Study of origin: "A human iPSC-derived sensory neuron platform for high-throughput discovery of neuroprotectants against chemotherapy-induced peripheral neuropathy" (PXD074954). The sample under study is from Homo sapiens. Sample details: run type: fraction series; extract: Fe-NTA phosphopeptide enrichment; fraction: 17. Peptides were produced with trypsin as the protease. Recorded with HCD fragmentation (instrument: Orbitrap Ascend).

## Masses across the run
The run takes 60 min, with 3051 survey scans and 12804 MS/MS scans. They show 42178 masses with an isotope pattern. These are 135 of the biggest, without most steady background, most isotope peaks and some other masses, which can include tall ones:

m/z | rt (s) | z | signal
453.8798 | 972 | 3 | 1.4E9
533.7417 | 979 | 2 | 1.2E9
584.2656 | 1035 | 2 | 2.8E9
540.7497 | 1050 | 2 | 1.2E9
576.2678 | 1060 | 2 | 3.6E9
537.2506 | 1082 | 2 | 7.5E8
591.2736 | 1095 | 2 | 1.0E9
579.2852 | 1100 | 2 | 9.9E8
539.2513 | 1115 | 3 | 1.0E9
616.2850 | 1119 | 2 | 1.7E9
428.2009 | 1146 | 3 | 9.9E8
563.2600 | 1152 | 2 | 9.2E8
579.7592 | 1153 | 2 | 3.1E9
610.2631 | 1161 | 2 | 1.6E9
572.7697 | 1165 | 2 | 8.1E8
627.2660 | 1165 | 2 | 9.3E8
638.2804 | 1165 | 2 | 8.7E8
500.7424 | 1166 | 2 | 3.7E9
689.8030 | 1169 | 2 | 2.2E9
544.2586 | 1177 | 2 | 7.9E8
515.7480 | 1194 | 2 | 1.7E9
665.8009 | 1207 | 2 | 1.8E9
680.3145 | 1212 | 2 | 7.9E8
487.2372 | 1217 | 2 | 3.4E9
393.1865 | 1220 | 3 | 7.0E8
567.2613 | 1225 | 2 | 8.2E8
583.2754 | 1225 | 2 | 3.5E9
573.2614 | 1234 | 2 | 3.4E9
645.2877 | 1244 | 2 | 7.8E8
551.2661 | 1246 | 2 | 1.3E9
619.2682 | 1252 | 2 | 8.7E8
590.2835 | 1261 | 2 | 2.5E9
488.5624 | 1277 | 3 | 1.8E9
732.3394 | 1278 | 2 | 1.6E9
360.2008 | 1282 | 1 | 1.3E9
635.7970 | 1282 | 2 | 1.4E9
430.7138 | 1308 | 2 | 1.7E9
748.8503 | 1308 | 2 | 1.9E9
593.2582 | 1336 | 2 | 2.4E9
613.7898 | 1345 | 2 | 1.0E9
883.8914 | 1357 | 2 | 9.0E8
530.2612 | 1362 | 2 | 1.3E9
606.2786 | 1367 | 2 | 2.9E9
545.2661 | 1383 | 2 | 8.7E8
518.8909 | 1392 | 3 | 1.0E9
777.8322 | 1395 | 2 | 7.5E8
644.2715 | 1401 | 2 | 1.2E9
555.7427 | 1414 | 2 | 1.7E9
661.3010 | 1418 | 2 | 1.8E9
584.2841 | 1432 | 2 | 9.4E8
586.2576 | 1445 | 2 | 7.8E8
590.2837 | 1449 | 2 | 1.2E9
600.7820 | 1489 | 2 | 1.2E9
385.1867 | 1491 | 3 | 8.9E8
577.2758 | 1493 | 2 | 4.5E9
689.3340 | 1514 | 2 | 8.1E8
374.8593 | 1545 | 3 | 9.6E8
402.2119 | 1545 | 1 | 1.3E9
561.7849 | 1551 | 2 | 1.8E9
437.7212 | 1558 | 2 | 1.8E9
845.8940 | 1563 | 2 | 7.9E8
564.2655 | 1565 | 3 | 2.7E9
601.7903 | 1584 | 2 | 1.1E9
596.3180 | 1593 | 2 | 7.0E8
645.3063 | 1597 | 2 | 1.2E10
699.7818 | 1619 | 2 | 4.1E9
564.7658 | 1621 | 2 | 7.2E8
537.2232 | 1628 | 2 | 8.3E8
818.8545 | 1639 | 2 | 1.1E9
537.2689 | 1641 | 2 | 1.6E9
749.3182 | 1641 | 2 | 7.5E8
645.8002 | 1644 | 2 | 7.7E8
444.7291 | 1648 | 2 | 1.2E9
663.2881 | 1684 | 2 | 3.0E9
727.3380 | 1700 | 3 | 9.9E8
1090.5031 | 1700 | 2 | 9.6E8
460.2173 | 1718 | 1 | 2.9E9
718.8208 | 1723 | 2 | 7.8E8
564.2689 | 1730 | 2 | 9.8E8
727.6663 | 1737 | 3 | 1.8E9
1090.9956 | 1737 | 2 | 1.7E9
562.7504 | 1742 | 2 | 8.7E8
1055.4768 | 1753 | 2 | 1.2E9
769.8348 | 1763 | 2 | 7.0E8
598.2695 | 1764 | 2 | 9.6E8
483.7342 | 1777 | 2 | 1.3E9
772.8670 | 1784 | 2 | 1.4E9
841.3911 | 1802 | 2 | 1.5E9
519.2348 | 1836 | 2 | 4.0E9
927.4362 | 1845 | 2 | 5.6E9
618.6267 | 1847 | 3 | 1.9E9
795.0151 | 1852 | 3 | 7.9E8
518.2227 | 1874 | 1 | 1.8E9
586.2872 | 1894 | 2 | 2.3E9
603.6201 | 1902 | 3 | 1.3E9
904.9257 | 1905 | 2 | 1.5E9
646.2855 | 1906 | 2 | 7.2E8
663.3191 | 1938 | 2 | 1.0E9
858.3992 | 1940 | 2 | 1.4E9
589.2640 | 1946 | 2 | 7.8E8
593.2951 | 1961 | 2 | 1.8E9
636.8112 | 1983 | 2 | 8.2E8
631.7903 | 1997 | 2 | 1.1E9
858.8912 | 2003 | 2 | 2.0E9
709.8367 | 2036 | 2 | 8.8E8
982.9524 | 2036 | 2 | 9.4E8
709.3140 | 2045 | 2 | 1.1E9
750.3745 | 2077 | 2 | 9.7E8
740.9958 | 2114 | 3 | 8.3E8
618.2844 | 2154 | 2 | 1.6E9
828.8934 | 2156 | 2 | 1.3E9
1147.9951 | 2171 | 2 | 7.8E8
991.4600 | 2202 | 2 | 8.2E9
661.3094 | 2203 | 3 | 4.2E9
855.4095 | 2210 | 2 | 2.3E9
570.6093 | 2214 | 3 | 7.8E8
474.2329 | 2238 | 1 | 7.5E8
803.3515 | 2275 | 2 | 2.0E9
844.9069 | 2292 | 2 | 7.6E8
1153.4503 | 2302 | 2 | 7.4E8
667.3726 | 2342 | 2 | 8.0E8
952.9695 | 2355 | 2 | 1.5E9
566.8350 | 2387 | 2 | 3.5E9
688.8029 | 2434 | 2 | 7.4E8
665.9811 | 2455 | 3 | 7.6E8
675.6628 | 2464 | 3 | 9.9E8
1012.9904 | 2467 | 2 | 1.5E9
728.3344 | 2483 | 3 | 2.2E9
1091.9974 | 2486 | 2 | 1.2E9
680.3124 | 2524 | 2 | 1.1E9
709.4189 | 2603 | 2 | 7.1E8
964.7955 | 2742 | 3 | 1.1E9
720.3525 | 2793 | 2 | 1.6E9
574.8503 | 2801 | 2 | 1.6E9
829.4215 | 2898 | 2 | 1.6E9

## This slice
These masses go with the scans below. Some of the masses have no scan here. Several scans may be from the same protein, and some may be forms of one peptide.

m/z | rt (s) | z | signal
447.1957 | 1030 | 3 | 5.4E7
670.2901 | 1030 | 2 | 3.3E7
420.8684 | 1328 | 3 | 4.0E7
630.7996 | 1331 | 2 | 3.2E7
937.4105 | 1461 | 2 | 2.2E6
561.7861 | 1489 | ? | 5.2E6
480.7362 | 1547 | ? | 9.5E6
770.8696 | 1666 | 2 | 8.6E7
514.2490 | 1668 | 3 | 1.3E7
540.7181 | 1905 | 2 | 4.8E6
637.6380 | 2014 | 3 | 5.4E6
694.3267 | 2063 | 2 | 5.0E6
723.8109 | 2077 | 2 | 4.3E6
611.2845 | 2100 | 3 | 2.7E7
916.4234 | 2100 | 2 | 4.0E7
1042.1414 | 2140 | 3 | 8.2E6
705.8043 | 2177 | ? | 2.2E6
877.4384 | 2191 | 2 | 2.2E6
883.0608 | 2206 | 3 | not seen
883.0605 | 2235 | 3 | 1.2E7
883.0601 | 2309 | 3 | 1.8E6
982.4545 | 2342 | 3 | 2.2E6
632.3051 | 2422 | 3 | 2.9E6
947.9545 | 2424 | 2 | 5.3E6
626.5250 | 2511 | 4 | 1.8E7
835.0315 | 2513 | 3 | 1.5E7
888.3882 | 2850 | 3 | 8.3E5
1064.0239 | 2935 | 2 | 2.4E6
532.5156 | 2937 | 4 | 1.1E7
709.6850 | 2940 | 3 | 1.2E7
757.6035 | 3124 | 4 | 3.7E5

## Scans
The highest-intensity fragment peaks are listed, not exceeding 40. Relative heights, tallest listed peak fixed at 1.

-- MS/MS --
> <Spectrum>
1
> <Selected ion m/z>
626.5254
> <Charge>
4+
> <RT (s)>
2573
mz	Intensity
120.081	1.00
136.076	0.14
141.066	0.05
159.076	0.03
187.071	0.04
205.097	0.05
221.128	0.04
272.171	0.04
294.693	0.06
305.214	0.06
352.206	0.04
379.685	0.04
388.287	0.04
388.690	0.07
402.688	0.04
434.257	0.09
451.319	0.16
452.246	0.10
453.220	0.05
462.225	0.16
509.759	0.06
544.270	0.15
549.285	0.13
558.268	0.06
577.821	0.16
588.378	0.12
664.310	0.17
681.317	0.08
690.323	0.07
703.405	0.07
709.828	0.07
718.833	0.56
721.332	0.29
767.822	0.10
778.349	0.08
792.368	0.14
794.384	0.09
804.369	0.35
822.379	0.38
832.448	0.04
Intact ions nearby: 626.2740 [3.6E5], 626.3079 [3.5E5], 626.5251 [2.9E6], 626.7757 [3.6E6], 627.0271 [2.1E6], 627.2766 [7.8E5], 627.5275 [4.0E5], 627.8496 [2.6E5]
Ranking:
#1 [TMTpro]-EDDGTFGEYS[Phospho]DAEDHK[TMTpro] [firm, 99%]
From: Neuronal cell adhesion molecule (NRCAM, Q92823)
Peak annotations:
immonium F 120.081
immonium Y 136.076
int GT-H2O 141.066
int GT 159.076
int GE 187.071
int FG 205.097
y2(2+) 294.693
intact tag 305.214
y3(2+) 352.206
b1 434.257
y1 451.319
y5(2+) 452.246
y6(2+) 509.759
y7-H3PO4(2+) 544.270
b2 549.285
y2 588.378
b3 664.310
y9-H3PO4(2+) 690.323
y3 703.405
y10-H3PO4(2+) 718.833
b4 721.332
y10(2+) 767.822
y11-H3PO4(2+) 792.368
a5 794.384
b5-H2O 804.369
b5 822.379
y4 832.448

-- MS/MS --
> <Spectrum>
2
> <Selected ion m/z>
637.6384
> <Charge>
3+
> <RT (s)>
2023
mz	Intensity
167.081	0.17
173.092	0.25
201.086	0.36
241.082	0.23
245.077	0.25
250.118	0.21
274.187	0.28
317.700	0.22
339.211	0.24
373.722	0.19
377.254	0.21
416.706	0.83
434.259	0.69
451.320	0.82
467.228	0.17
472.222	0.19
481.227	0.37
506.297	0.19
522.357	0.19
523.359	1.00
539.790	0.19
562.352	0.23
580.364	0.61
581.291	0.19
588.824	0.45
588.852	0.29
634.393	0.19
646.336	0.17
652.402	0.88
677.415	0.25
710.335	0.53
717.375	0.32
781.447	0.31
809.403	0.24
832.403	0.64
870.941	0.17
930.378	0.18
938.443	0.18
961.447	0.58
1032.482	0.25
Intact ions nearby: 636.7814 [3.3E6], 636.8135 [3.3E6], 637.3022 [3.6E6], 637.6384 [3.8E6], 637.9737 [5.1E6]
Ranking:
#1 [TMTpro]-EM[Oxidation]EVEES[Phospho]PEK[TMTpro] [firm, 99%]
From: Formin-binding protein 4 (FNBP4, Q8N3X1)
Peak annotations:
y3(2+) 339.211
y4-H3PO4(2+) 373.722
b1 434.259
y1 451.320
y2-H2O 562.352
y2 580.364
b2 581.291
b3-CH4SO 646.336
y3 677.415
b3 710.335
b4 809.403
b5 938.443

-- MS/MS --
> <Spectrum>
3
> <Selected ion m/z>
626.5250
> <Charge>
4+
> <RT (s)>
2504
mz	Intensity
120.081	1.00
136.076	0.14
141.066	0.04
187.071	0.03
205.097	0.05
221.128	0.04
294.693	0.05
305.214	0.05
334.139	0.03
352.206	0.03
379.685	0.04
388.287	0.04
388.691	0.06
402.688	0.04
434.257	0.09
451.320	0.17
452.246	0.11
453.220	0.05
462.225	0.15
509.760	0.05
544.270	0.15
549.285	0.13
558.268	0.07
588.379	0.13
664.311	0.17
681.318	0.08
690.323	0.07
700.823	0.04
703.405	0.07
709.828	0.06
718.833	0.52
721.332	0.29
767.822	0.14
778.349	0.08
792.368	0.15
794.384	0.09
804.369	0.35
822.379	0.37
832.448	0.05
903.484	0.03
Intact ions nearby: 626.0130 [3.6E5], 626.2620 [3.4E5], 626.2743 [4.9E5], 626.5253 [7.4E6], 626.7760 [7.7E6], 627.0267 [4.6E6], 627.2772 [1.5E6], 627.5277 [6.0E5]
The same precursor as scan 1. Shared peaks include scan 1's y2, y2(2+), y3, y3(2+), y4, y5(2+), y6(2+) and y10(2+).
Ranking:
#1 [TMTpro]-EDDGTFGEYS[Phospho]DAEDHK[TMTpro] [firm, 99%]
From: Neuronal cell adhesion molecule (NRCAM, Q92823)
Peak annotations:
immonium F 120.081
immonium Y 136.076
int GE 187.071
int FG 205.097
y2(2+) 294.693
intact tag 305.214
int FGE 334.139
y3(2+) 352.206
b1 434.257
y1 451.320
y5(2+) 452.246
y6(2+) 509.760
y7-H3PO4(2+) 544.270
b2 549.285
y2 588.379
b3 664.311
y9-H3PO4(2+) 690.323
y3 703.405
y10-H3PO4(2+) 718.833
b4 721.332
y10(2+) 767.822
y11-H3PO4(2+) 792.368
a5 794.384
b5-H2O 804.369
b5 822.379
y4 832.448
y5 903.484

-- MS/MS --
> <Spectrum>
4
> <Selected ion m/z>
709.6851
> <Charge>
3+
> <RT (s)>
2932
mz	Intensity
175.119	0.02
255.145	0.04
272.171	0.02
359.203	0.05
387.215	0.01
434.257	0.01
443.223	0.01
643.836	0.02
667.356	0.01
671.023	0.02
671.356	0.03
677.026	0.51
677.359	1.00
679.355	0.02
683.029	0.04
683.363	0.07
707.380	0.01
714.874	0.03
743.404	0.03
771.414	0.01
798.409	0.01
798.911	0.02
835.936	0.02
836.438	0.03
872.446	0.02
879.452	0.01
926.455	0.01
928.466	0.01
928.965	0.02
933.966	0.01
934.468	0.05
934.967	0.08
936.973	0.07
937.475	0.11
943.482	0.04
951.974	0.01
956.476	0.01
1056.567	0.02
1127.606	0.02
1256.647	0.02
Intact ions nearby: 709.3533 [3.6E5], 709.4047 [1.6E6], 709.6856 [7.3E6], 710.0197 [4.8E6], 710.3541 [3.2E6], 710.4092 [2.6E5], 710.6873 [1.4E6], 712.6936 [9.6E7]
Ranking:
#1 [TMTpro]-ENS[Phospho]REALAEAALESPR [firm, 99%]
From: Na(+)/H(+) exchange regulatory cofactor NHE-RF1 (NHERF1, O14745)
Peak annotations:
y1 175.119
y2-NH3 255.145
y2 272.171
y3 359.203
b4-H3PO4(2+) 387.215
b1 434.257
b9-H3PO4(2+) 643.836
p-H3PO4(3+) 677.026
p-H3PO4(3+) M+1 677.359
b10-H3PO4(2+) 679.355
b11-H3PO4(2+) 714.874
y7 743.404
b12-H3PO4(2+) 771.414
y15-H3PO4(2+) 798.409
y15-H3PO4(2+) M+1 798.911
b13-H3PO4(2+) 835.936
b13-H3PO4(2+) M+1 836.438
y8 872.446
b14-H3PO4(2+) 879.452
y9-NH3 926.455
y9 943.482
y10 1056.567
y11 1127.606
y12 1256.647

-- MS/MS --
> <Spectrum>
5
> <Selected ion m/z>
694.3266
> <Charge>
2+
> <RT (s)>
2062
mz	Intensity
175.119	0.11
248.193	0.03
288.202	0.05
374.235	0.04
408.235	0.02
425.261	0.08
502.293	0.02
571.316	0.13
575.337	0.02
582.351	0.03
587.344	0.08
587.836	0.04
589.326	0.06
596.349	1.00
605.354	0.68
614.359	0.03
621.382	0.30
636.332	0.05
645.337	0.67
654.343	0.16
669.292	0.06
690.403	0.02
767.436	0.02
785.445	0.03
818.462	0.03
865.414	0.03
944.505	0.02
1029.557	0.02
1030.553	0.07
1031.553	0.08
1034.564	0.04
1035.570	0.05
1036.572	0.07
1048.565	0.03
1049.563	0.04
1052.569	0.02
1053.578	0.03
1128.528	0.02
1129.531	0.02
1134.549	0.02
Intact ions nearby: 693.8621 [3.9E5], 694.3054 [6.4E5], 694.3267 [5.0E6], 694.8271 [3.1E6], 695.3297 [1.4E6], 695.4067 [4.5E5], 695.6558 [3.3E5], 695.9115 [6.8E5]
Ranking:
#1 [TMTpro]-S[Phospho]QS[Phospho]PVHLR [firm, 99%]
From: Msx2-interacting protein (SPEN, Q96T58)
Peak annotations:
y1 175.119
y2 288.202
y3-NH3 408.235
y3 425.261
b2-H3PO4 502.293
y5 621.382
p-H3PO4(2+) 645.337
b3-H3PO4 669.292
y6-H3PO4 690.403
y7-H3PO4 818.462
b5-H3PO4 865.414

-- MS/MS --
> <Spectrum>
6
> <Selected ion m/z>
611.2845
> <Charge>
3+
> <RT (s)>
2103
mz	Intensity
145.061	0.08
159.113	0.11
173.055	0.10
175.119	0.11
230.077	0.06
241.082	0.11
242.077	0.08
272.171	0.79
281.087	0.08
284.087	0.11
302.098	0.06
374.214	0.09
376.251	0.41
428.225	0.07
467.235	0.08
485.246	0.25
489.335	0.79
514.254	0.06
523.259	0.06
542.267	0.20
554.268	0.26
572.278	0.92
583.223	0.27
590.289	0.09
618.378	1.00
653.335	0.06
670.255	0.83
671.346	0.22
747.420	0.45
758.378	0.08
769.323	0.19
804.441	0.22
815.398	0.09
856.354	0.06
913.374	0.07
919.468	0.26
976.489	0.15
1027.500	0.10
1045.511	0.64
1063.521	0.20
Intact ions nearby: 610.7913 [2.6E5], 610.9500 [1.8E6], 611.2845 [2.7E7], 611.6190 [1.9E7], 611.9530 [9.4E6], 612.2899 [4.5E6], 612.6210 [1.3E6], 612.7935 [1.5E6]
Ranking:
#1 [TMTpro]-ALEEGDGSVSGSS[Phospho]PR [good, 95%]
#2 [TMTpro]-ALEEGDGSVSGS[Phospho]SPR [speculative, 5%]
These differ only in where the modification sits.
From: Formin-binding protein 4 (FNBP4, Q8N3X1)
Peak annotations for the first candidate:
int GS 145.061
int GD 173.055
y1 175.119
int GDG 230.077
y2 272.171
int EGD-H2O 284.087
int EGD 302.098
b1 376.251
y4-H3PO4 428.225
y5-H3PO4 485.246
b2 489.335
y6-H3PO4 572.278
y5 583.223
b3 618.378
y6 670.255
y7-H3PO4 671.346
b4 747.420
y8-H3PO4 758.378
y7 769.323
b5 804.441
y9-H3PO4 815.398
y8 856.354
y9 913.374
b6 919.468
b7 976.489
b8-H2O 1045.511
b8 1063.521

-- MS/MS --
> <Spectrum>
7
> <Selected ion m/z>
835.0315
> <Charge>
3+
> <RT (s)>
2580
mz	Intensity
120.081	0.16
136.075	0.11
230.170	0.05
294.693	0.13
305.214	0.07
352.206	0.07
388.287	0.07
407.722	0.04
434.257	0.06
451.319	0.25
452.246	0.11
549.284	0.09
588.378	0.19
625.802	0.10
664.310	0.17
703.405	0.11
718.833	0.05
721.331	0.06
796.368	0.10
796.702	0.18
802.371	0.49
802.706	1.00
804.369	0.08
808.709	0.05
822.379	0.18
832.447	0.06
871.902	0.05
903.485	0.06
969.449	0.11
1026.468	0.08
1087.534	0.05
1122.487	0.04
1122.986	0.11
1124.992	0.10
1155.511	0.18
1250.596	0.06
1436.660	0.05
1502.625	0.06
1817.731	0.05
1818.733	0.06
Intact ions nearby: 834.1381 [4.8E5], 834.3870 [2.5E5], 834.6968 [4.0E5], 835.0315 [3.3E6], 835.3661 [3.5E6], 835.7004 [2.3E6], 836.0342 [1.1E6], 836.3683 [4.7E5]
Same neutral mass as scan 1, in a different charge state and at about the same time. Shared peaks include scan 1's b5, y1, y2, y2(2+), y3, y3(2+), y4 and y5(2+).
Ranking:
#1 [TMTpro]-EDDGTFGEYS[Phospho]DAEDHK[TMTpro] [firm, 99%]
From: Neuronal cell adhesion molecule (NRCAM, Q92823)
Peak annotations:
immonium F 120.081
immonium Y 136.075
y2(2+) 294.693
intact tag 305.214
y3(2+) 352.206
y4-H2O(2+) 407.722
b1 434.257
y1 451.319
y5(2+) 452.246
b2 549.284
y2 588.378
y8-H3PO4(2+) 625.802
b3 664.310
y3 703.405
y10-H3PO4(2+) 718.833
b4 721.331
p-H3PO4(3+) 802.371
p-H3PO4(3+) M+1 802.706
b5-H2O 804.369
b5 822.379
y4 832.447
y5 903.485
b6 969.449
b7 1026.468
y7-H3PO4 1087.534
b8 1155.511
y8-H3PO4 1250.596
y10-H3PO4 1436.660
b11-H3PO4 1502.625
b14-H3PO4 1817.731
b14-H3PO4 M+1 1818.733

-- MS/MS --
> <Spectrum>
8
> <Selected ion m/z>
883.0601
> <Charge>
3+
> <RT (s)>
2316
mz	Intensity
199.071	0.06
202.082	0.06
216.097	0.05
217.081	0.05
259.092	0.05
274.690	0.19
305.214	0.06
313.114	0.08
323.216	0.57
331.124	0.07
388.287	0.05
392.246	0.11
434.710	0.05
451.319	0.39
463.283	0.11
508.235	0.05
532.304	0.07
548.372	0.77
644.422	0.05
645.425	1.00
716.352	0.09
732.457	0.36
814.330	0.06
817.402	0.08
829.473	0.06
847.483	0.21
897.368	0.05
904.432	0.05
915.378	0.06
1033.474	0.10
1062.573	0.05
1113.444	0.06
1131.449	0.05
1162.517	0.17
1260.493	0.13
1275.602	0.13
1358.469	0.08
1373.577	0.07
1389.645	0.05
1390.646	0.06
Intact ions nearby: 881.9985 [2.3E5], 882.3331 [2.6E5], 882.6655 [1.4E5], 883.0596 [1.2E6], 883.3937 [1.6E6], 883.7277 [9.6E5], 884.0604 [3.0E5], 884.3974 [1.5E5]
Ranking:
#1 [TMTpro]-SAS[Phospho]S[Phospho]DTSEELNSQDSPPK[TMTpro] [fair, 75%]
#2 [TMTpro]-SAS[Phospho]SDT[Phospho]SEELNSQDSPPK[TMTpro] [speculative, 10%]
These differ only in where the modification sits.
From: Na(+)/H(+) exchange regulatory cofactor NHE-RF1 (NHERF1, O14745)
Peak annotations for the first candidate:
int DT-H2O 199.071
int NS 202.082
int SQ 216.097
int DT 217.081
int EE 259.092
y2(2+) 274.690
intact tag 305.214
int SQD-H2O 313.114
y3(2+) 323.216
int SQD 331.124
b1 392.246
y1 451.319
b2 463.283
b3-H3PO4 532.304
y2 548.372
y3 645.425
y4 732.457
b5-H3PO4 814.330
y5-H2O 829.473
y5 847.483
b6-H3PO4 915.378
y7 1062.573
b8-H3PO4 1131.449
b9-H3PO4 1260.493
b9 1358.469
b10-H3PO4 1373.577

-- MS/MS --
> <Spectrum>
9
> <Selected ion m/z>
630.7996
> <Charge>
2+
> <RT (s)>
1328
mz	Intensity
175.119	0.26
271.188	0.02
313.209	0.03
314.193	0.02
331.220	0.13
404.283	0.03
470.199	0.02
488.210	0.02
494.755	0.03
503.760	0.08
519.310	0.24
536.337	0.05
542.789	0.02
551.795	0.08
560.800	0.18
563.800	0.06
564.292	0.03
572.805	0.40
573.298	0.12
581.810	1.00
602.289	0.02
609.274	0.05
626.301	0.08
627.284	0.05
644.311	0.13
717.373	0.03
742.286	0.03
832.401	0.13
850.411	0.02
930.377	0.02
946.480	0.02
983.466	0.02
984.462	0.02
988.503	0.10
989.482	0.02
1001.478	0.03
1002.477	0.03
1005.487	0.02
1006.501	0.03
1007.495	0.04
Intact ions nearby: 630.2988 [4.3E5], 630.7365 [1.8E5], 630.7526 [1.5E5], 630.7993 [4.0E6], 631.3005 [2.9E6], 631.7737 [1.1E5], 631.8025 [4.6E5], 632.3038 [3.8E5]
Ranking:
#1 [TMTpro]-VDS[Phospho]EDRR [firm, 99%]
From: Ubiquitin carboxyl-terminal hydrolase 39 (USP39, Q53GS9)
Peak annotations:
y1 175.119
y2-H2O 313.209
y2-NH3 314.193
y2 331.220
b1 404.283
b6-H3PO4(2+) 494.755
b2 519.310
p-H3PO4(2+) 581.810
y5-H3PO4 644.311
b4-H3PO4 717.373
y5 742.286
b5-H3PO4 832.401
b5 930.377
b6-H3PO4 988.503

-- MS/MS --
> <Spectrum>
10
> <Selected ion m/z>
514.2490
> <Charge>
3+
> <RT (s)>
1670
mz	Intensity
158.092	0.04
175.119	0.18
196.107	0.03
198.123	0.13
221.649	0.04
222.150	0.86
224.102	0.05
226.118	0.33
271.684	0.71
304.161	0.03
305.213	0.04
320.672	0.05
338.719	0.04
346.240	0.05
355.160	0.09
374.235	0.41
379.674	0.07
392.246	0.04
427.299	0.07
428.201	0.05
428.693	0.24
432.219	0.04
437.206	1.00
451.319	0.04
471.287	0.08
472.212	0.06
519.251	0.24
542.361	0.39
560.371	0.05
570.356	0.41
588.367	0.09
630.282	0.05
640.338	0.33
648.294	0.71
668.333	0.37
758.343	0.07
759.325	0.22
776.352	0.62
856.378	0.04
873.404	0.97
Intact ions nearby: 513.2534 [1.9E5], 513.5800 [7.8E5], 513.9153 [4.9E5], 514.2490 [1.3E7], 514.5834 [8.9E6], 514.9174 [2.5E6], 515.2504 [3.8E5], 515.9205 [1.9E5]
Ranking:
#1 [TMTpro]-S[Phospho]PVPQESQER [firm, 99%]
From: Zinc finger protein with KRAB and SCAN domains 8 (ZKSCAN8, Q15776)
Peak annotations:
y1-NH3 158.092
y1 175.119
int PQ-CO 198.123
int PQ 226.118
y2 304.161
intact tag 305.213
int PQE 355.160
y6-H2O(2+) 379.674
y7-H2O(2+) 428.201
y7-NH3(2+) 428.693
y3 432.219
y7(2+) 437.206
b2-H3PO4 471.287
b1 472.212
y4 519.251
b3-H3PO4 570.356
y5-H2O 630.282
a3 640.338
y5 648.294
b3 668.333
y6-H2O 758.343
y6-NH3 759.325
y6 776.352
y7-NH3 856.378
y7 873.404

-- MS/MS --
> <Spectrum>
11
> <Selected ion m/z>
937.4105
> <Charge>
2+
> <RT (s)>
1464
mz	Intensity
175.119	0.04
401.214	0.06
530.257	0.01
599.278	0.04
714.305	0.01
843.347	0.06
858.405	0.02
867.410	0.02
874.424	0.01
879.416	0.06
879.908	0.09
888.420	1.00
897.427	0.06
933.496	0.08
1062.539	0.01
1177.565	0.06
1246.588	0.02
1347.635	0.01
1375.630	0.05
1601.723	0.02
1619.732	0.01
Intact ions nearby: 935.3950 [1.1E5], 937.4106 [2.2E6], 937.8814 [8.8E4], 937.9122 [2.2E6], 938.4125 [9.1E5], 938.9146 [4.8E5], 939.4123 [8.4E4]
Ranking:
#1 [TMTpro]-EREVDEDS[Phospho]EPER [firm, 99%]
From: Ubiquitin carboxyl-terminal hydrolase 39 (USP39, Q53GS9)
Peak annotations:
y1 175.119
y3 401.214
y4 530.257
y5-H3PO4 599.278
y6-H3PO4 714.305
y7-H3PO4 843.347
p-H3PO4(2+) 888.420
b5 933.496
b6 1062.539
b7 1177.565
b8-H3PO4 1246.588
b9-H3PO4 1375.630
b11-H3PO4 1601.723

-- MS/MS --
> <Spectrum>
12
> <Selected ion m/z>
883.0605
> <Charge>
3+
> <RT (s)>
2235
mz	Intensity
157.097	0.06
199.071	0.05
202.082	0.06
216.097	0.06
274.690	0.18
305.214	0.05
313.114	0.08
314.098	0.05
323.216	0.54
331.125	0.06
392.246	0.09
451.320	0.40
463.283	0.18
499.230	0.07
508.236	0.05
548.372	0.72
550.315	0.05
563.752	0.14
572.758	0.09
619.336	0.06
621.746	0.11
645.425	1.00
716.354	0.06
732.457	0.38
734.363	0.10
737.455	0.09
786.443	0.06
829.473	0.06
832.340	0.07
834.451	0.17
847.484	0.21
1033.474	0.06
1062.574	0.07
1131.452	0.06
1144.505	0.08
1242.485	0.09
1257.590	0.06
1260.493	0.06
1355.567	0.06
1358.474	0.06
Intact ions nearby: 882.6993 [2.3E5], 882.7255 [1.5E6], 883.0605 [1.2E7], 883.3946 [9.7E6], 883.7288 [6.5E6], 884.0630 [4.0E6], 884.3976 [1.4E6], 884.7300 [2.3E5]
Ranking:
#1 [TMTpro]-SASS[Phospho]DTS[Phospho]EELNSQDSPPK[TMTpro] [tentative, 55%]
#2 [TMTpro]-SASS[Phospho]DT[Phospho]SEELNSQDSPPK[TMTpro] [speculative, 35%]
These differ only in where the modification sits.
From: Na(+)/H(+) exchange regulatory cofactor NHE-RF1 (NHERF1, O14745)
Peak annotations for the first candidate:
int NS 202.082
int SQ 216.097
y2(2+) 274.690
intact tag 305.214
int SQD-H2O 313.114
y3(2+) 323.216
int SQD 331.125
b1 392.246
y1 451.320
b2 463.283
y2 548.372
b3 550.315
b4-H3PO4 619.336
y3 645.425
y4 732.457
b5-H3PO4 734.363
y5-H2O 829.473
b5 832.340
y5 847.484
y7 1062.574
b8-H3PO4 1131.452
b9-H3PO4 1260.493
b9 1358.474

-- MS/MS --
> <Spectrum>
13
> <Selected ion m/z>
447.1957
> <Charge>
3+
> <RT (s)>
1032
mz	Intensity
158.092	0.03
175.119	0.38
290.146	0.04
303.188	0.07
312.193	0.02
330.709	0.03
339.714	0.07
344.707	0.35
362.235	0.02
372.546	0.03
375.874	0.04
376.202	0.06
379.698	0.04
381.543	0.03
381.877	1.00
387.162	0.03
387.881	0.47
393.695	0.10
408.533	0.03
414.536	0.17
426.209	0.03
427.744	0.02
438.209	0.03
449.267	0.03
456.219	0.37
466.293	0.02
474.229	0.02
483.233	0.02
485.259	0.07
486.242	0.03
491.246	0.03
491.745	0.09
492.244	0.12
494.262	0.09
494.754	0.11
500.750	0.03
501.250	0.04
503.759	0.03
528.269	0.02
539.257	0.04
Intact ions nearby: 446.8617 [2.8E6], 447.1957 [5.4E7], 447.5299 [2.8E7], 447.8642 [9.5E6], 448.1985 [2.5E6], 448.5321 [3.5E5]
Ranking:
#1 [TMTpro]-GSRT[Phospho]PS[Phospho]DR [firm, 99%]
From: Neuronal cell adhesion molecule (NRCAM, Q92823)
Peak annotations:
y1-NH3 158.092
y1 175.119
y2 290.146
b3(2+) 303.188
b4-H3PO4(2+) 344.707
b1 362.235
b4(2+) 393.695
p-H3PO4(3+) 414.536
b2 449.267
y4-H3PO4 456.219

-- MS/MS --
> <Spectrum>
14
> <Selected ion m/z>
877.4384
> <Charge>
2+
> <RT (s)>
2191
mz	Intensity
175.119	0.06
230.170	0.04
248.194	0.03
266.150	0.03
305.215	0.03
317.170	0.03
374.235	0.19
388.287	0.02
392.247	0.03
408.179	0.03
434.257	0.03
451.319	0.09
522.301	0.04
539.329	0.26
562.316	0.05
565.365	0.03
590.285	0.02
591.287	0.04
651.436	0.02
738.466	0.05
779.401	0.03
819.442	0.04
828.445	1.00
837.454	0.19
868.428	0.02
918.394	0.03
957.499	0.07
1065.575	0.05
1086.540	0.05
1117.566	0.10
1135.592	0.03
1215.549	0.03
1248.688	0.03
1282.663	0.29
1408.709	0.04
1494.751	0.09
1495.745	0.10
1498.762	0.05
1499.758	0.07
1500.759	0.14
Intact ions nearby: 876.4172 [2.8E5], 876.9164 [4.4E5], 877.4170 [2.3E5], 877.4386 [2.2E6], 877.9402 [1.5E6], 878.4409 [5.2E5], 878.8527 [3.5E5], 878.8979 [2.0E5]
Ranking:
#1 [TMTpro]-S[Phospho]PVESTTEPPAVR [good, 90%]
From: Protein transport protein Sec24C (SEC24C, P53992)
Peak annotations:
y1 175.119
int PPA 266.150
intact tag 305.215
y5-NH3 522.301
y5 539.329
p-H3PO4(2+) 828.445
p-H2O(2+) 868.428
y9 957.499
y10 1086.540
b8-H3PO4 1117.566
b8 1215.549
y12 1282.663

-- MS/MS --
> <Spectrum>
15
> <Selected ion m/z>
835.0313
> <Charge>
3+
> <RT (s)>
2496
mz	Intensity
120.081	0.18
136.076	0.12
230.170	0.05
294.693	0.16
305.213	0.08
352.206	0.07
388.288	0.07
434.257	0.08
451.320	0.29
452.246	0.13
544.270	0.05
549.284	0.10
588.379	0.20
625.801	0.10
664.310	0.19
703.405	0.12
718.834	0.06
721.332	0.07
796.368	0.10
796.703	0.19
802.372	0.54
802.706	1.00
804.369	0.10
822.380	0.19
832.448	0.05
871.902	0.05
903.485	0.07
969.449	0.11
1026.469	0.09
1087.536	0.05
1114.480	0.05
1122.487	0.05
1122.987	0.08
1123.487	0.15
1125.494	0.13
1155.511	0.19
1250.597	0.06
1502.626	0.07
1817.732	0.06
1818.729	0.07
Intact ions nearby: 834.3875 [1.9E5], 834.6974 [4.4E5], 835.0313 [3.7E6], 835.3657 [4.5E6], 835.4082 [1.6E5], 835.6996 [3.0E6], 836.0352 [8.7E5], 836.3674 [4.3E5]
Same neutral mass as scan 1, in a different charge state. The peaks in common include scan 1's b5, y1, y2, y2(2+), y3, y3(2+), y4 and y5(2+).
Ranking:
#1 [TMTpro]-EDDGTFGEYS[Phospho]DAEDHK[TMTpro] [firm, 99%]
From: Neuronal cell adhesion molecule (NRCAM, Q92823)
Peak annotations:
immonium F 120.081
immonium Y 136.076
y2(2+) 294.693
intact tag 305.213
y3(2+) 352.206
b1 434.257
y1 451.320
y5(2+) 452.246
y7-H3PO4(2+) 544.270
b2 549.284
y2 588.379
y8-H3PO4(2+) 625.801
b3 664.310
y3 703.405
y10-H3PO4(2+) 718.834
b4 721.332
p-H3PO4(3+) 802.372
p-H3PO4(3+) M+1 802.706
b5-H2O 804.369
b5 822.380
y4 832.448
y5 903.485
b6 969.449
b7 1026.469
y7-H3PO4 1087.536
b8 1155.511
y8-H3PO4 1250.597
b11-H3PO4 1502.626
b14-H3PO4 1817.732
b14-H3PO4 M+1 1818.729

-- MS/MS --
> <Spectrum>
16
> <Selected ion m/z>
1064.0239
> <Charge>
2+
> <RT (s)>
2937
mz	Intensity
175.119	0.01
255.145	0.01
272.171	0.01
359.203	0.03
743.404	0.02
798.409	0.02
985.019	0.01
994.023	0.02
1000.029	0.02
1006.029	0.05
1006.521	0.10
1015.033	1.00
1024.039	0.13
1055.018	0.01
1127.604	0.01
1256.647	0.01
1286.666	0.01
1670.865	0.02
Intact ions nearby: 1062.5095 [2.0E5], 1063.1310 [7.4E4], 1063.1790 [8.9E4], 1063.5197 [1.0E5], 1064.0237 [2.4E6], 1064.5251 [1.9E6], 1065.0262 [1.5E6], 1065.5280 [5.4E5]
Same neutral mass as scan 4, at another charge and at about the same time. The peaks in common include that scan's y1, y2, y3, y7, y11 and y12.
Ranking:
#1 [TMTpro]-ENS[Phospho]REALAEAALESPR [good, 90%]
From: Na(+)/H(+) exchange regulatory cofactor NHE-RF1 (NHERF1, O14745)
Peak annotations:
y1 175.119
y2-NH3 255.145
y2 272.171
y3 359.203
y7 743.404
y15-H3PO4(2+) 798.409
p-H3PO4(2+) 1015.033
p-H2O(2+) 1055.018
y11 1127.604
y12 1256.647
b9-H3PO4 1286.666
b13-H3PO4 1670.865

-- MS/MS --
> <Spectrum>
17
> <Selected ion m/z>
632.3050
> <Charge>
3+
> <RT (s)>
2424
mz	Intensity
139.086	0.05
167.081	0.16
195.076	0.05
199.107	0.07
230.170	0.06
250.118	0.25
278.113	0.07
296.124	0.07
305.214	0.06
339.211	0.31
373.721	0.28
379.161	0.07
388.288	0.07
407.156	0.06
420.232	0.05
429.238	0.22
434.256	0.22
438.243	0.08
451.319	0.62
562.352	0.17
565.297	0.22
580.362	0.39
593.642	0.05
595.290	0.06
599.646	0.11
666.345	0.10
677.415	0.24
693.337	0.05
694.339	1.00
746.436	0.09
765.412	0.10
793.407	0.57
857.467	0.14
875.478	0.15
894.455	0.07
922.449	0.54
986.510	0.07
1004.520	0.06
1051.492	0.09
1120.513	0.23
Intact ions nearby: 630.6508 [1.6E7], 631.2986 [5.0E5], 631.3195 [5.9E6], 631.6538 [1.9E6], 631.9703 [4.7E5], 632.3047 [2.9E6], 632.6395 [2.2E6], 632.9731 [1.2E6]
Compared with scan 2, the neutral mass is about 16.00 Da lighter. Recurring here: that scan's b1, y1, y2, y3 and y3(2+). Moved by the same mass: scan 2's b2 to 565.297, b3 to 694.339, b4 to 793.407, b5 to 922.449.
Ranking:
#1 [TMTpro]-EMEVEES[Phospho]PEK[TMTpro] [firm, 99%]
From: Formin-binding protein 4 (FNBP4, Q8N3X1)
Peak annotations:
intact tag 305.214
y3(2+) 339.211
y4-H3PO4(2+) 373.721
b1 434.256
y5-H3PO4(2+) 438.243
y1 451.319
y2-H2O 562.352
b2 565.297
y2 580.362
p-H3PO4(3+) 599.646
a3 666.345
y3 677.415
b3 694.339
y4-H3PO4 746.436
a4 765.412
b4 793.407
y5-H3PO4 875.478
a5 894.455
b5 922.449
y6-H3PO4 1004.520
b6 1051.492
b7-H3PO4 1120.513

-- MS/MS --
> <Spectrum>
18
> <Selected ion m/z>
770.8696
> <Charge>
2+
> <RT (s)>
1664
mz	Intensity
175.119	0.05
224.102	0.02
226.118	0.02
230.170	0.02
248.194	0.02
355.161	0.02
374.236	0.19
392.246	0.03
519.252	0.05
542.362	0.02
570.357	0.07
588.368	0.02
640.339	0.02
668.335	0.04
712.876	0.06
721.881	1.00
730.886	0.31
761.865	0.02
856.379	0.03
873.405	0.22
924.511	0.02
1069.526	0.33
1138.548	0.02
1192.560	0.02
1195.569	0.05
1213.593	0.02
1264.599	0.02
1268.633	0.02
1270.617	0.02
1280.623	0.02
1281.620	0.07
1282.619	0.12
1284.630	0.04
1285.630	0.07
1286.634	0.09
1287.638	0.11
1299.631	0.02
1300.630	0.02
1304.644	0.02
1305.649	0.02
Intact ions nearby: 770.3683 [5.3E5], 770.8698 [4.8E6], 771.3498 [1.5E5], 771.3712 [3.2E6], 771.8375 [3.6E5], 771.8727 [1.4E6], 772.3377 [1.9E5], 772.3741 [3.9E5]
Same neutral mass as scan 10, in a different charge state and at about the same time. Recurring here: scan 10's b3, y1, y4 and y7.
Ranking:
#1 [TMTpro]-S[Phospho]PVPQESQER [good, 90%]
From: Zinc finger protein with KRAB and SCAN domains 8 (ZKSCAN8, Q15776)
Peak annotations:
y1 175.119
int PQ 226.118
int PQE 355.161
y4 519.252
b3-H3PO4 570.357
a3 640.339
b3 668.335
p-H3PO4(2+) 721.881
p-H2O(2+) 761.865
y7-NH3 856.379
y7 873.405
b6-H3PO4 924.511
y9 1069.526
b9-H3PO4 1268.633

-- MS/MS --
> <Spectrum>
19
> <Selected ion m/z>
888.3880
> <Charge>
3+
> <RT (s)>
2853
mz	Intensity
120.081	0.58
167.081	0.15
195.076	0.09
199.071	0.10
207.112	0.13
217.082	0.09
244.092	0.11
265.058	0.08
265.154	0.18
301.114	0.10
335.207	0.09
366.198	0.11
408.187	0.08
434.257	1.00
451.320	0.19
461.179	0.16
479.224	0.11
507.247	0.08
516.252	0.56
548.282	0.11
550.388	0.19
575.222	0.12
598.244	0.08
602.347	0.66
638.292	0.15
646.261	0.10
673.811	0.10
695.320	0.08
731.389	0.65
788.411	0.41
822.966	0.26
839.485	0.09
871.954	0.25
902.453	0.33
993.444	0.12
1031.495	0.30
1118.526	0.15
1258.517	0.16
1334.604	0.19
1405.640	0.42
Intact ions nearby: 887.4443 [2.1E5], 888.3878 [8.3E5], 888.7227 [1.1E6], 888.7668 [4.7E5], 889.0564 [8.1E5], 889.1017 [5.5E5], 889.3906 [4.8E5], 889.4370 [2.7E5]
Ranking:
#1 [TMTpro]-EPAEGNESSEAPS[Phospho]PVNAM[Oxidation]NSFV [fair, 65%]
#2 [TMTpro]-EPAEGNESSEAPSPVNAM[Oxidation]NS[Phospho]FV [speculative, 20%]
These differ only in where the modification sits.
From: Neuronal cell adhesion molecule (NRCAM, Q92823)
Peak annotations for the first candidate:
immonium F 120.081
int ES-H2O 199.071
int ES 217.082
int NE 244.092
int PS[Phospho] 265.058
y2 265.154
int EGN 301.114
b1 434.257
int PS[Phospho]PV 461.179
int PS[Phospho]PVN 575.222
int PAEGNE 598.244
b3 602.347
int PS[Phospho]PVNA 646.261
b4 731.389
b5 788.411
b6 902.453
b7 1031.495
b8 1118.526
y11 1258.517
b10 1334.604
b11 1405.640

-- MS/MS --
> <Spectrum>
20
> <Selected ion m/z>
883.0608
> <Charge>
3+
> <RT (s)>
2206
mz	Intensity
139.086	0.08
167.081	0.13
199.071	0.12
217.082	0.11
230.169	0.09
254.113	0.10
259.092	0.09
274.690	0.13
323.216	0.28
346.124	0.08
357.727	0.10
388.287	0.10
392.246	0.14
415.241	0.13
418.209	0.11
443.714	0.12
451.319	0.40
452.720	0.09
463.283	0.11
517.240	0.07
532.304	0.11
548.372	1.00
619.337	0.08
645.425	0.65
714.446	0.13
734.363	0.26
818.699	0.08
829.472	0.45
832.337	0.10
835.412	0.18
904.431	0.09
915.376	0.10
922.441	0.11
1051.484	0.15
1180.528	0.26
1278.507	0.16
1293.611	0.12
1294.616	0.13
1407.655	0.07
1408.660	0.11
Ranking:
#1 [TMTpro]-SAS[Phospho]SDTSEELNSQDS[Phospho]PPK[TMTpro] [fair, 70%]
#2 [TMTpro]-SASS[Phospho]DTSEELNSQDS[Phospho]PPK[TMTpro] [speculative, 25%]
These differ only in where the modification sits.
From: Na(+)/H(+) exchange regulatory cofactor NHE-RF1 (NHERF1, O14745)
Peak annotations for the first candidate:
int DT-H2O 199.071
int DT 217.082
int EE 259.092
y2(2+) 274.690
y3(2+) 323.216
int SEE 346.124
y4-H3PO4(2+) 357.727
b1 392.246
y5-H3PO4(2+) 415.241
y1 451.319
b2 463.283
b3-H3PO4 532.304
y2 548.372
b4-H3PO4 619.337
y3 645.425
y4-H3PO4 714.446
b5-H3PO4 734.363
y5-H3PO4 829.472
b5 832.337
b6-H3PO4 835.412
b6-H2O 915.376
b7-H3PO4 922.441
b8-H3PO4 1051.484
b9-H3PO4 1180.528
b9 1278.507
b10-H3PO4 1293.611
b10-H3PO4 M+1 1294.616
b11-H3PO4 1407.655
b11-H3PO4 M+1 1408.660

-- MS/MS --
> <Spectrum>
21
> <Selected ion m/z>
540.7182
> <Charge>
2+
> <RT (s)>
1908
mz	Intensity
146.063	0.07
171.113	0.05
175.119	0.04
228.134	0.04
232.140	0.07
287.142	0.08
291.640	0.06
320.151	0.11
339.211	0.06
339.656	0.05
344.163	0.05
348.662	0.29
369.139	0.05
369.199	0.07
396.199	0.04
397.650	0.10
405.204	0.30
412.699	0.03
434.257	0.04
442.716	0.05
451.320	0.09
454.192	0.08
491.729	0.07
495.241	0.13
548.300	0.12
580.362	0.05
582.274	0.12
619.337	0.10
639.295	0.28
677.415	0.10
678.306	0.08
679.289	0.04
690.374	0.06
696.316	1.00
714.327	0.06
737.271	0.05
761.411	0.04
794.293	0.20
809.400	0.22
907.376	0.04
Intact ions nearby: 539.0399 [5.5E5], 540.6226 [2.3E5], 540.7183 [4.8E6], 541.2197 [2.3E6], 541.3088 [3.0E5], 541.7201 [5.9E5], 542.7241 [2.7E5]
Ranking:
#1 [Acetyl]-MLGGSGS[Phospho]HGR [fair, 75%]
#2 [Acetyl]-MLGGS[Phospho]GSHGR [speculative, 25%]
These differ only in where the modification sits.
From: Isoform 3 of Caldesmon (CALD1, Q05682-3)
Peak annotations for the first candidate:
a1 146.063
int LG 171.113
y1 175.119
int LGG 228.134
y2 232.140
b2 287.142
y6-H3PO4(2+) 291.640
y7-H3PO4(2+) 320.151
b3 344.163
y8-H3PO4(2+) 348.662
y7(2+) 369.139
y3 369.199
y8(2+) 397.650
y9-H3PO4(2+) 405.204
y9(2+) 454.192
p-H3PO4(2+) 491.729
y5-H3PO4 495.241
y6-H3PO4 582.274
y7-H3PO4 639.295
y8-H3PO4 696.316
y7 737.271
y8 794.293
y9-H3PO4 809.400
y9 907.376

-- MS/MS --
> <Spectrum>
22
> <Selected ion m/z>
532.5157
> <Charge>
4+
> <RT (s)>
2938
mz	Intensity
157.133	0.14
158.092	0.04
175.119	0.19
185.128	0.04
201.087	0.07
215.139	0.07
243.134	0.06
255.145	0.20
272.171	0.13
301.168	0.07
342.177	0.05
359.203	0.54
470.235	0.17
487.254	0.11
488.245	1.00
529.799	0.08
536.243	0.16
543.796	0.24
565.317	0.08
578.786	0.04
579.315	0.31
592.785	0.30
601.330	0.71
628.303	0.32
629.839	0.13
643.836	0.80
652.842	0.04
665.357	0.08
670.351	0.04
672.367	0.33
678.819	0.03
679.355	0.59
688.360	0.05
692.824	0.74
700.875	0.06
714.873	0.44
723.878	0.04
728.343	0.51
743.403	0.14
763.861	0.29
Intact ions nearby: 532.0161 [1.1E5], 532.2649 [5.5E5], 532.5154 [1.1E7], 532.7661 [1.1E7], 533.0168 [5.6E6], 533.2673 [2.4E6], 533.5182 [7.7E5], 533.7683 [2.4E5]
The same neutral mass as scan 4, at another charge and at about the same time. The peaks in common include that scan's y1, y2, y3 and y7.
Ranking:
#1 [TMTpro]-ENS[Phospho]REALAEAALESPR [firm, 99%]
From: Na(+)/H(+) exchange regulatory cofactor NHE-RF1 (NHERF1, O14745)
Peak annotations:
int AL-CO 157.133
y1-NH3 158.092
y1 175.119
int AL 185.128
int EA 201.087
int LE-CO 215.139
int LE 243.134
y2-NH3 255.145
y2 272.171
y5(2+) 301.168
y3-NH3 342.177
y3 359.203
y4-H2O 470.235
b6-H3PO4(2+) 487.254
y4 488.245
b6(2+) 536.243
b7-H3PO4(2+) 543.796
b8-H3PO4(2+) 579.315
b7(2+) 592.785
y5 601.330
b8(2+) 628.303
b9-H3PO4(2+) 643.836
y6 672.367
b10-H3PO4(2+) 679.355
b9(2+) 692.824
b11-H3PO4(2+) 714.873
b10(2+) 728.343
y7 743.403
b11(2+) 763.861

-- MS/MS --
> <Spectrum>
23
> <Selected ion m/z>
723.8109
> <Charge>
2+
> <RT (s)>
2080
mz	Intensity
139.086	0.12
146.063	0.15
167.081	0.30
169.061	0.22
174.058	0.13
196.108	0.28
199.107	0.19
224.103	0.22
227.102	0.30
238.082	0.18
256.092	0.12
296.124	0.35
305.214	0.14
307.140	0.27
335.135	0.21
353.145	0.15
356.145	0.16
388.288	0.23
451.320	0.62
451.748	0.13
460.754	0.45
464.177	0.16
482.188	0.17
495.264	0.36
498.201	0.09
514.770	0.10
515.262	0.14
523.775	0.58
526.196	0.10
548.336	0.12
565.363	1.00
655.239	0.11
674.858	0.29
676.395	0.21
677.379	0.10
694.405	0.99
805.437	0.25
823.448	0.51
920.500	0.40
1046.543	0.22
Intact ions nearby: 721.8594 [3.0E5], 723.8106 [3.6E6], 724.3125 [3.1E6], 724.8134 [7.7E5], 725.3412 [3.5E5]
Ranking:
#1 [Acetyl]-MEGS[Phospho]PEENK[TMTpro] [firm, 99%]
From: Isoform 2 of Acetyl-CoA carboxylase 1 (ACACA, Q13085-2)
Peak annotations:
a1 146.063
b1 174.058
int PE-CO 199.107
int PE 227.102
intact tag 305.214
int PEE 356.145
y1 451.320
y5-H2O(2+) 451.748
y5(2+) 460.754
y6-H3PO4(2+) 495.264
y7-H3PO4(2+) 523.775
b5-H3PO4 526.196
y2-NH3 548.336
y2 565.363
b6-H3PO4 655.239
y3-H2O 676.395
y3-NH3 677.379
y3 694.405
y4-H2O 805.437
y4 823.448
y5 920.500
y7-H3PO4 1046.543

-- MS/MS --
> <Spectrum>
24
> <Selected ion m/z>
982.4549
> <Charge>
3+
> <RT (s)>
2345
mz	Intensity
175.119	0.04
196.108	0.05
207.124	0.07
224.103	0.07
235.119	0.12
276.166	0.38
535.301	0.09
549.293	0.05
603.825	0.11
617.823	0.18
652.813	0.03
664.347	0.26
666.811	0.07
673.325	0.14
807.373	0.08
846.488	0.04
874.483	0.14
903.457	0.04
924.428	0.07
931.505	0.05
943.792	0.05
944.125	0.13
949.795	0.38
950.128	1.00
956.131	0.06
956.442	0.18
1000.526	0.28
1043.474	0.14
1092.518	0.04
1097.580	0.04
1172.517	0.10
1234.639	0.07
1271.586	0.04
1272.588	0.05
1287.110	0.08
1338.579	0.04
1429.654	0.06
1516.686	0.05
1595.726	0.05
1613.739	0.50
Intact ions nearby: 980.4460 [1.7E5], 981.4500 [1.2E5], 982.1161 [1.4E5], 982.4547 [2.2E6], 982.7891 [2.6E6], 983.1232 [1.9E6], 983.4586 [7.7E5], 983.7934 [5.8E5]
Ranking:
#1 [TMTpro]-TEEPLGS[Phospho]PHPSGTVESPGEGPQDTR [firm, 99%]
From: Zinc finger protein 446 (ZNF446, Q9NWS9)
Peak annotations:
y1 175.119
int PH-CO 207.124
int PH 235.119
y2 276.166
b2 535.301
b9-H3PO4(2+) 617.823
b3 664.347
b9(2+) 666.811
y6 673.325
y16(2+) 807.373
a5 846.488
b5 874.483
y18(2+) 924.428
b6 931.505
p-H3PO4(3+) 949.795
p-H3PO4(3+) M+1 950.128
y9 956.442
b7-H3PO4 1000.526
y10 1043.474
y22-H3PO4(2+) 1092.518
b8-H3PO4 1097.580
y11 1172.517
b9-H3PO4 1234.639
y12 1271.586
y12 M+1 1272.588
b10 1429.654
b11 1516.686
y16-H2O 1595.726
y16 1613.739

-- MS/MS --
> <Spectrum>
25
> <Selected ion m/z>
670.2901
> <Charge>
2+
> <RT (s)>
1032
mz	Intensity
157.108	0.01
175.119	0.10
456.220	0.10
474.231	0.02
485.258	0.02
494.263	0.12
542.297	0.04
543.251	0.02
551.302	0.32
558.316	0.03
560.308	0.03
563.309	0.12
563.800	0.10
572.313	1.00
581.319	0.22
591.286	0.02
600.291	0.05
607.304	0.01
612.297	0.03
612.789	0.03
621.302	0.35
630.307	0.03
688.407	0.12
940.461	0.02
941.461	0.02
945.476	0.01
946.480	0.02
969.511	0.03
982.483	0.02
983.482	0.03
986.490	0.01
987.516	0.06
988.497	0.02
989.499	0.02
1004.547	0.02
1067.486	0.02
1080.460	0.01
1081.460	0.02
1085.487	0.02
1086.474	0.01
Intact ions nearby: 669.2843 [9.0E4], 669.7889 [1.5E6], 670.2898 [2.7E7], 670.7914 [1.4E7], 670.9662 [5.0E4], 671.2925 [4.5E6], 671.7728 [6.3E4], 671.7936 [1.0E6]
Ranking:
#1 [TMTpro]-GSRT[Phospho]PS[Phospho]DR [tentative, 60%]
#2 [TMTpro]-GS[Phospho]RTPS[Phospho]DR [speculative, 25%]
#3 [TMTpro]-GS[Phospho]RT[Phospho]PSDR [speculative, 5%]
These differ only in where the modification sits.
From: Neuronal cell adhesion molecule (NRCAM, Q92823)
Peak annotations for the first candidate:
y1-H2O 157.108
y1 175.119
y4-H3PO4 456.220
p-H3PO4(2+) 621.302
b4-H3PO4 688.407
b7-H3PO4 1067.486

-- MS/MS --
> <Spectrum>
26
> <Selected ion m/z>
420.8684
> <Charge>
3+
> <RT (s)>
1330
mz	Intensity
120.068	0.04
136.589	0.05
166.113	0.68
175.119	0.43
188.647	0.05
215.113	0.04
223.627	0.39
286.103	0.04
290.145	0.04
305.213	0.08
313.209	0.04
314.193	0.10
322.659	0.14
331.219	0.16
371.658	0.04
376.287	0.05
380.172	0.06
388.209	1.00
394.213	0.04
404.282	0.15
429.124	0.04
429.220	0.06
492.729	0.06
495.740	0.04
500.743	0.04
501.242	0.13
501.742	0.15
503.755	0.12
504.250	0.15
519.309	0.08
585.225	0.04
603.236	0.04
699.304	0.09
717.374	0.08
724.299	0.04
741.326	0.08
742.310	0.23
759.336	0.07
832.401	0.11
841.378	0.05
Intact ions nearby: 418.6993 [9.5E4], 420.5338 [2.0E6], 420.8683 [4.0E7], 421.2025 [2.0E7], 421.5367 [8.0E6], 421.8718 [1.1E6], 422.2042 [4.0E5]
Same neutral mass as scan 9, at another charge and at about the same time. Shared peaks include that scan's b1, b2, y1 and y2.
Ranking:
#1 [TMTpro]-VDS[Phospho]EDRR [firm, 99%]
From: Ubiquitin carboxyl-terminal hydrolase 39 (USP39, Q53GS9)
Peak annotations:
y2(2+) 166.113
y1 175.119
y3-NH3(2+) 215.113
y3(2+) 223.627
intact tag 305.213
y2-H2O 313.209
y2-NH3 314.193
y5-H3PO4(2+) 322.659
y2 331.219
a1 376.287
y6-H3PO4(2+) 380.172
p-H3PO4(3+) 388.209
b1 404.282
y3-NH3 429.220
b2 519.309
b4-H3PO4 717.374
y6-H3PO4 759.336
b5-H3PO4 832.401

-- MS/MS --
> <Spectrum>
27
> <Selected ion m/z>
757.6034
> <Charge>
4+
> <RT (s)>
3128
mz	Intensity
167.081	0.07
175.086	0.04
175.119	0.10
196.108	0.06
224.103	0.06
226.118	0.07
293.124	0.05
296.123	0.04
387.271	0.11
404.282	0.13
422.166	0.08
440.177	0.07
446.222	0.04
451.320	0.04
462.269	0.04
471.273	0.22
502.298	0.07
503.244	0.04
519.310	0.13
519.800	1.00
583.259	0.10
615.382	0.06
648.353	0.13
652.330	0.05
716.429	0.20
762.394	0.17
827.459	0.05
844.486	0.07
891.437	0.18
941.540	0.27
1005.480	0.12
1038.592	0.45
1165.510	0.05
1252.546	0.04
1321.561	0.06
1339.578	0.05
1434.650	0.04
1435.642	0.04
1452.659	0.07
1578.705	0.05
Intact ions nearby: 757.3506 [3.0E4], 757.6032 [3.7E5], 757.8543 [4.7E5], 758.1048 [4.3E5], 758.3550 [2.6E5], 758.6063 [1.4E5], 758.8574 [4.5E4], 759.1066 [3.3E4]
Ranking:
#1 [TMTpro]-VDENENC[Carbamidomethyl]SSLGS[Phospho]PSEPPQTLDLVR [good, 90%]
#2 [TMTpro]-VDENENC[Carbamidomethyl]SSLGSPS[Phospho]EPPQTLDLVR [speculative, 5%]
These differ only in where the modification sits.
From: Regulation of nuclear pre-mRNA domain-containing protein 1A (RPRD1A, Q96P16)
Peak annotations for the first candidate:
y1 175.119
int PQ 226.118
y3 387.271
b1 404.282
y8-H2O(2+) 462.269
y8(2+) 471.273
y4 502.298
b2 519.310
y9(2+) 519.800
y5 615.382
b3 648.353
int PPQTLD 652.330
y6 716.429
b4 762.394
y7-NH3 827.459
y7 844.486
b5 891.437
y8 941.540
b6 1005.480
y9 1038.592
b7 1165.510
b8 1252.546
b9-H2O 1321.561
b9 1339.578
b10-H2O 1434.650
b10-NH3 1435.642
b10 1452.659
b12-H3PO4 1578.705

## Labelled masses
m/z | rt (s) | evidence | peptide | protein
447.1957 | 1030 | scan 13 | [TMTpro]-GSRT[Phospho]PS[Phospho]DR | NRCAM
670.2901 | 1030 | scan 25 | [TMTpro]-GSRT[Phospho]PS[Phospho]DR (site uncertain) | NRCAM
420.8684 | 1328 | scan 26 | [TMTpro]-VDS[Phospho]EDRR | USP39
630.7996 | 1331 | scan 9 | [TMTpro]-VDS[Phospho]EDRR | USP39
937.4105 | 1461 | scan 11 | [TMTpro]-EREVDEDS[Phospho]EPER | USP39
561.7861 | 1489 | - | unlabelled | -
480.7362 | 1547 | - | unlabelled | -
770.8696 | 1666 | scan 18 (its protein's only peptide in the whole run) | [TMTpro]-S[Phospho]PVPQESQER | ZKSCAN8 (rests on one peptide)
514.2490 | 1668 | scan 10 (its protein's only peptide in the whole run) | [TMTpro]-S[Phospho]PVPQESQER | ZKSCAN8 (rests on one peptide)
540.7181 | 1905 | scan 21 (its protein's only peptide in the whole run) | [Acetyl]-MLGGSGS[Phospho]HGR (site uncertain) | CALD1 (rests on one peptide)
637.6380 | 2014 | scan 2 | [TMTpro]-EM[Oxidation]EVEES[Phospho]PEK[TMTpro] | FNBP4
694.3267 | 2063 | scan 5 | [TMTpro]-S[Phospho]QS[Phospho]PVHLR | SPEN
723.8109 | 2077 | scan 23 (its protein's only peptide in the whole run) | [Acetyl]-MEGS[Phospho]PEENK[TMTpro] | ACACA (rests on one peptide)
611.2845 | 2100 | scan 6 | [TMTpro]-ALEEGDGSVSGSS[Phospho]PR (site uncertain) | FNBP4
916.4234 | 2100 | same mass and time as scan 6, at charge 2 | [TMTpro]-ALEEGDGSVSGSS[Phospho]PR (site uncertain) | FNBP4
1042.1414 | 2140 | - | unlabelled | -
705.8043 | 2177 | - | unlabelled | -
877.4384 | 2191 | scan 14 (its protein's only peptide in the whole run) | [TMTpro]-S[Phospho]PVESTTEPPAVR | SEC24C (rests on one peptide)
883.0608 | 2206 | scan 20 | [TMTpro]-SAS[Phospho]SDTSEELNSQDS[Phospho]PPK[TMTpro] (site uncertain) | NHERF1
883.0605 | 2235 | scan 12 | [TMTpro]-SASS[Phospho]DTS[Phospho]EELNSQDSPPK[TMTpro] (site uncertain) | NHERF1
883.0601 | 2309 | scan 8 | [TMTpro]-SAS[Phospho]S[Phospho]DTSEELNSQDSPPK[TMTpro] (site uncertain) | NHERF1
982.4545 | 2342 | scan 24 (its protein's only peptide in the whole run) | [TMTpro]-TEEPLGS[Phospho]PHPSGTVESPGEGPQDTR | ZNF446 (rests on one peptide)
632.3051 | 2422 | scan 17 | [TMTpro]-EMEVEES[Phospho]PEK[TMTpro] | FNBP4
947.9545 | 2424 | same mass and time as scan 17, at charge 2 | [TMTpro]-EMEVEES[Phospho]PEK[TMTpro] | FNBP4
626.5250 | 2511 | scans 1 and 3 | [TMTpro]-EDDGTFGEYS[Phospho]DAEDHK[TMTpro] | NRCAM
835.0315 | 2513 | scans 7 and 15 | [TMTpro]-EDDGTFGEYS[Phospho]DAEDHK[TMTpro] | NRCAM
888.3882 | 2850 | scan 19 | [TMTpro]-EPAEGNESSEAPS[Phospho]PVNAM[Oxidation]NSFV (site uncertain) | NRCAM
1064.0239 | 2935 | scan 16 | [TMTpro]-ENS[Phospho]REALAEAALESPR | NHERF1
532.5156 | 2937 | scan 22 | [TMTpro]-ENS[Phospho]REALAEAALESPR | NHERF1
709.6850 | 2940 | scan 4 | [TMTpro]-ENS[Phospho]REALAEAALESPR | NHERF1
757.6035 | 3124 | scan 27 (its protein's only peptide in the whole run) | [TMTpro]-VDENENC[Carbamidomethyl]SSLGS[Phospho]PSEPPQTLDLVR (site uncertain) | RPRD1A (rests on one peptide)

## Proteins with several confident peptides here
- Scans 1, 3, 7, 13, 15, 19 and 25: 3 peptides of Neuronal cell adhesion molecule (NRCAM, Q92823). These scans cover residues 1217-1232, 1237-1244 and 1283-1304 of its 1304 residues.
- Scans 2, 6 and 17: 2 peptides of Formin-binding protein 4 (FNBP4, Q8N3X1). These scans cover residues 420-434 and 502-511 of its 1017 residues.
- Scans 4, 8, 12, 16, 20 and 22: 2 peptides of Na(+)/H(+) exchange regulatory cofactor NHE-RF1 (NHERF1, O14745). These scans cover residues 267-282 and 288-305 of its 358 residues.
- Scans 9, 11 and 26: 2 peptides of Ubiquitin carboxyl-terminal hydrolase 39 (USP39, Q53GS9). These scans cover residues 75-86 and 95-101 of its 565 residues.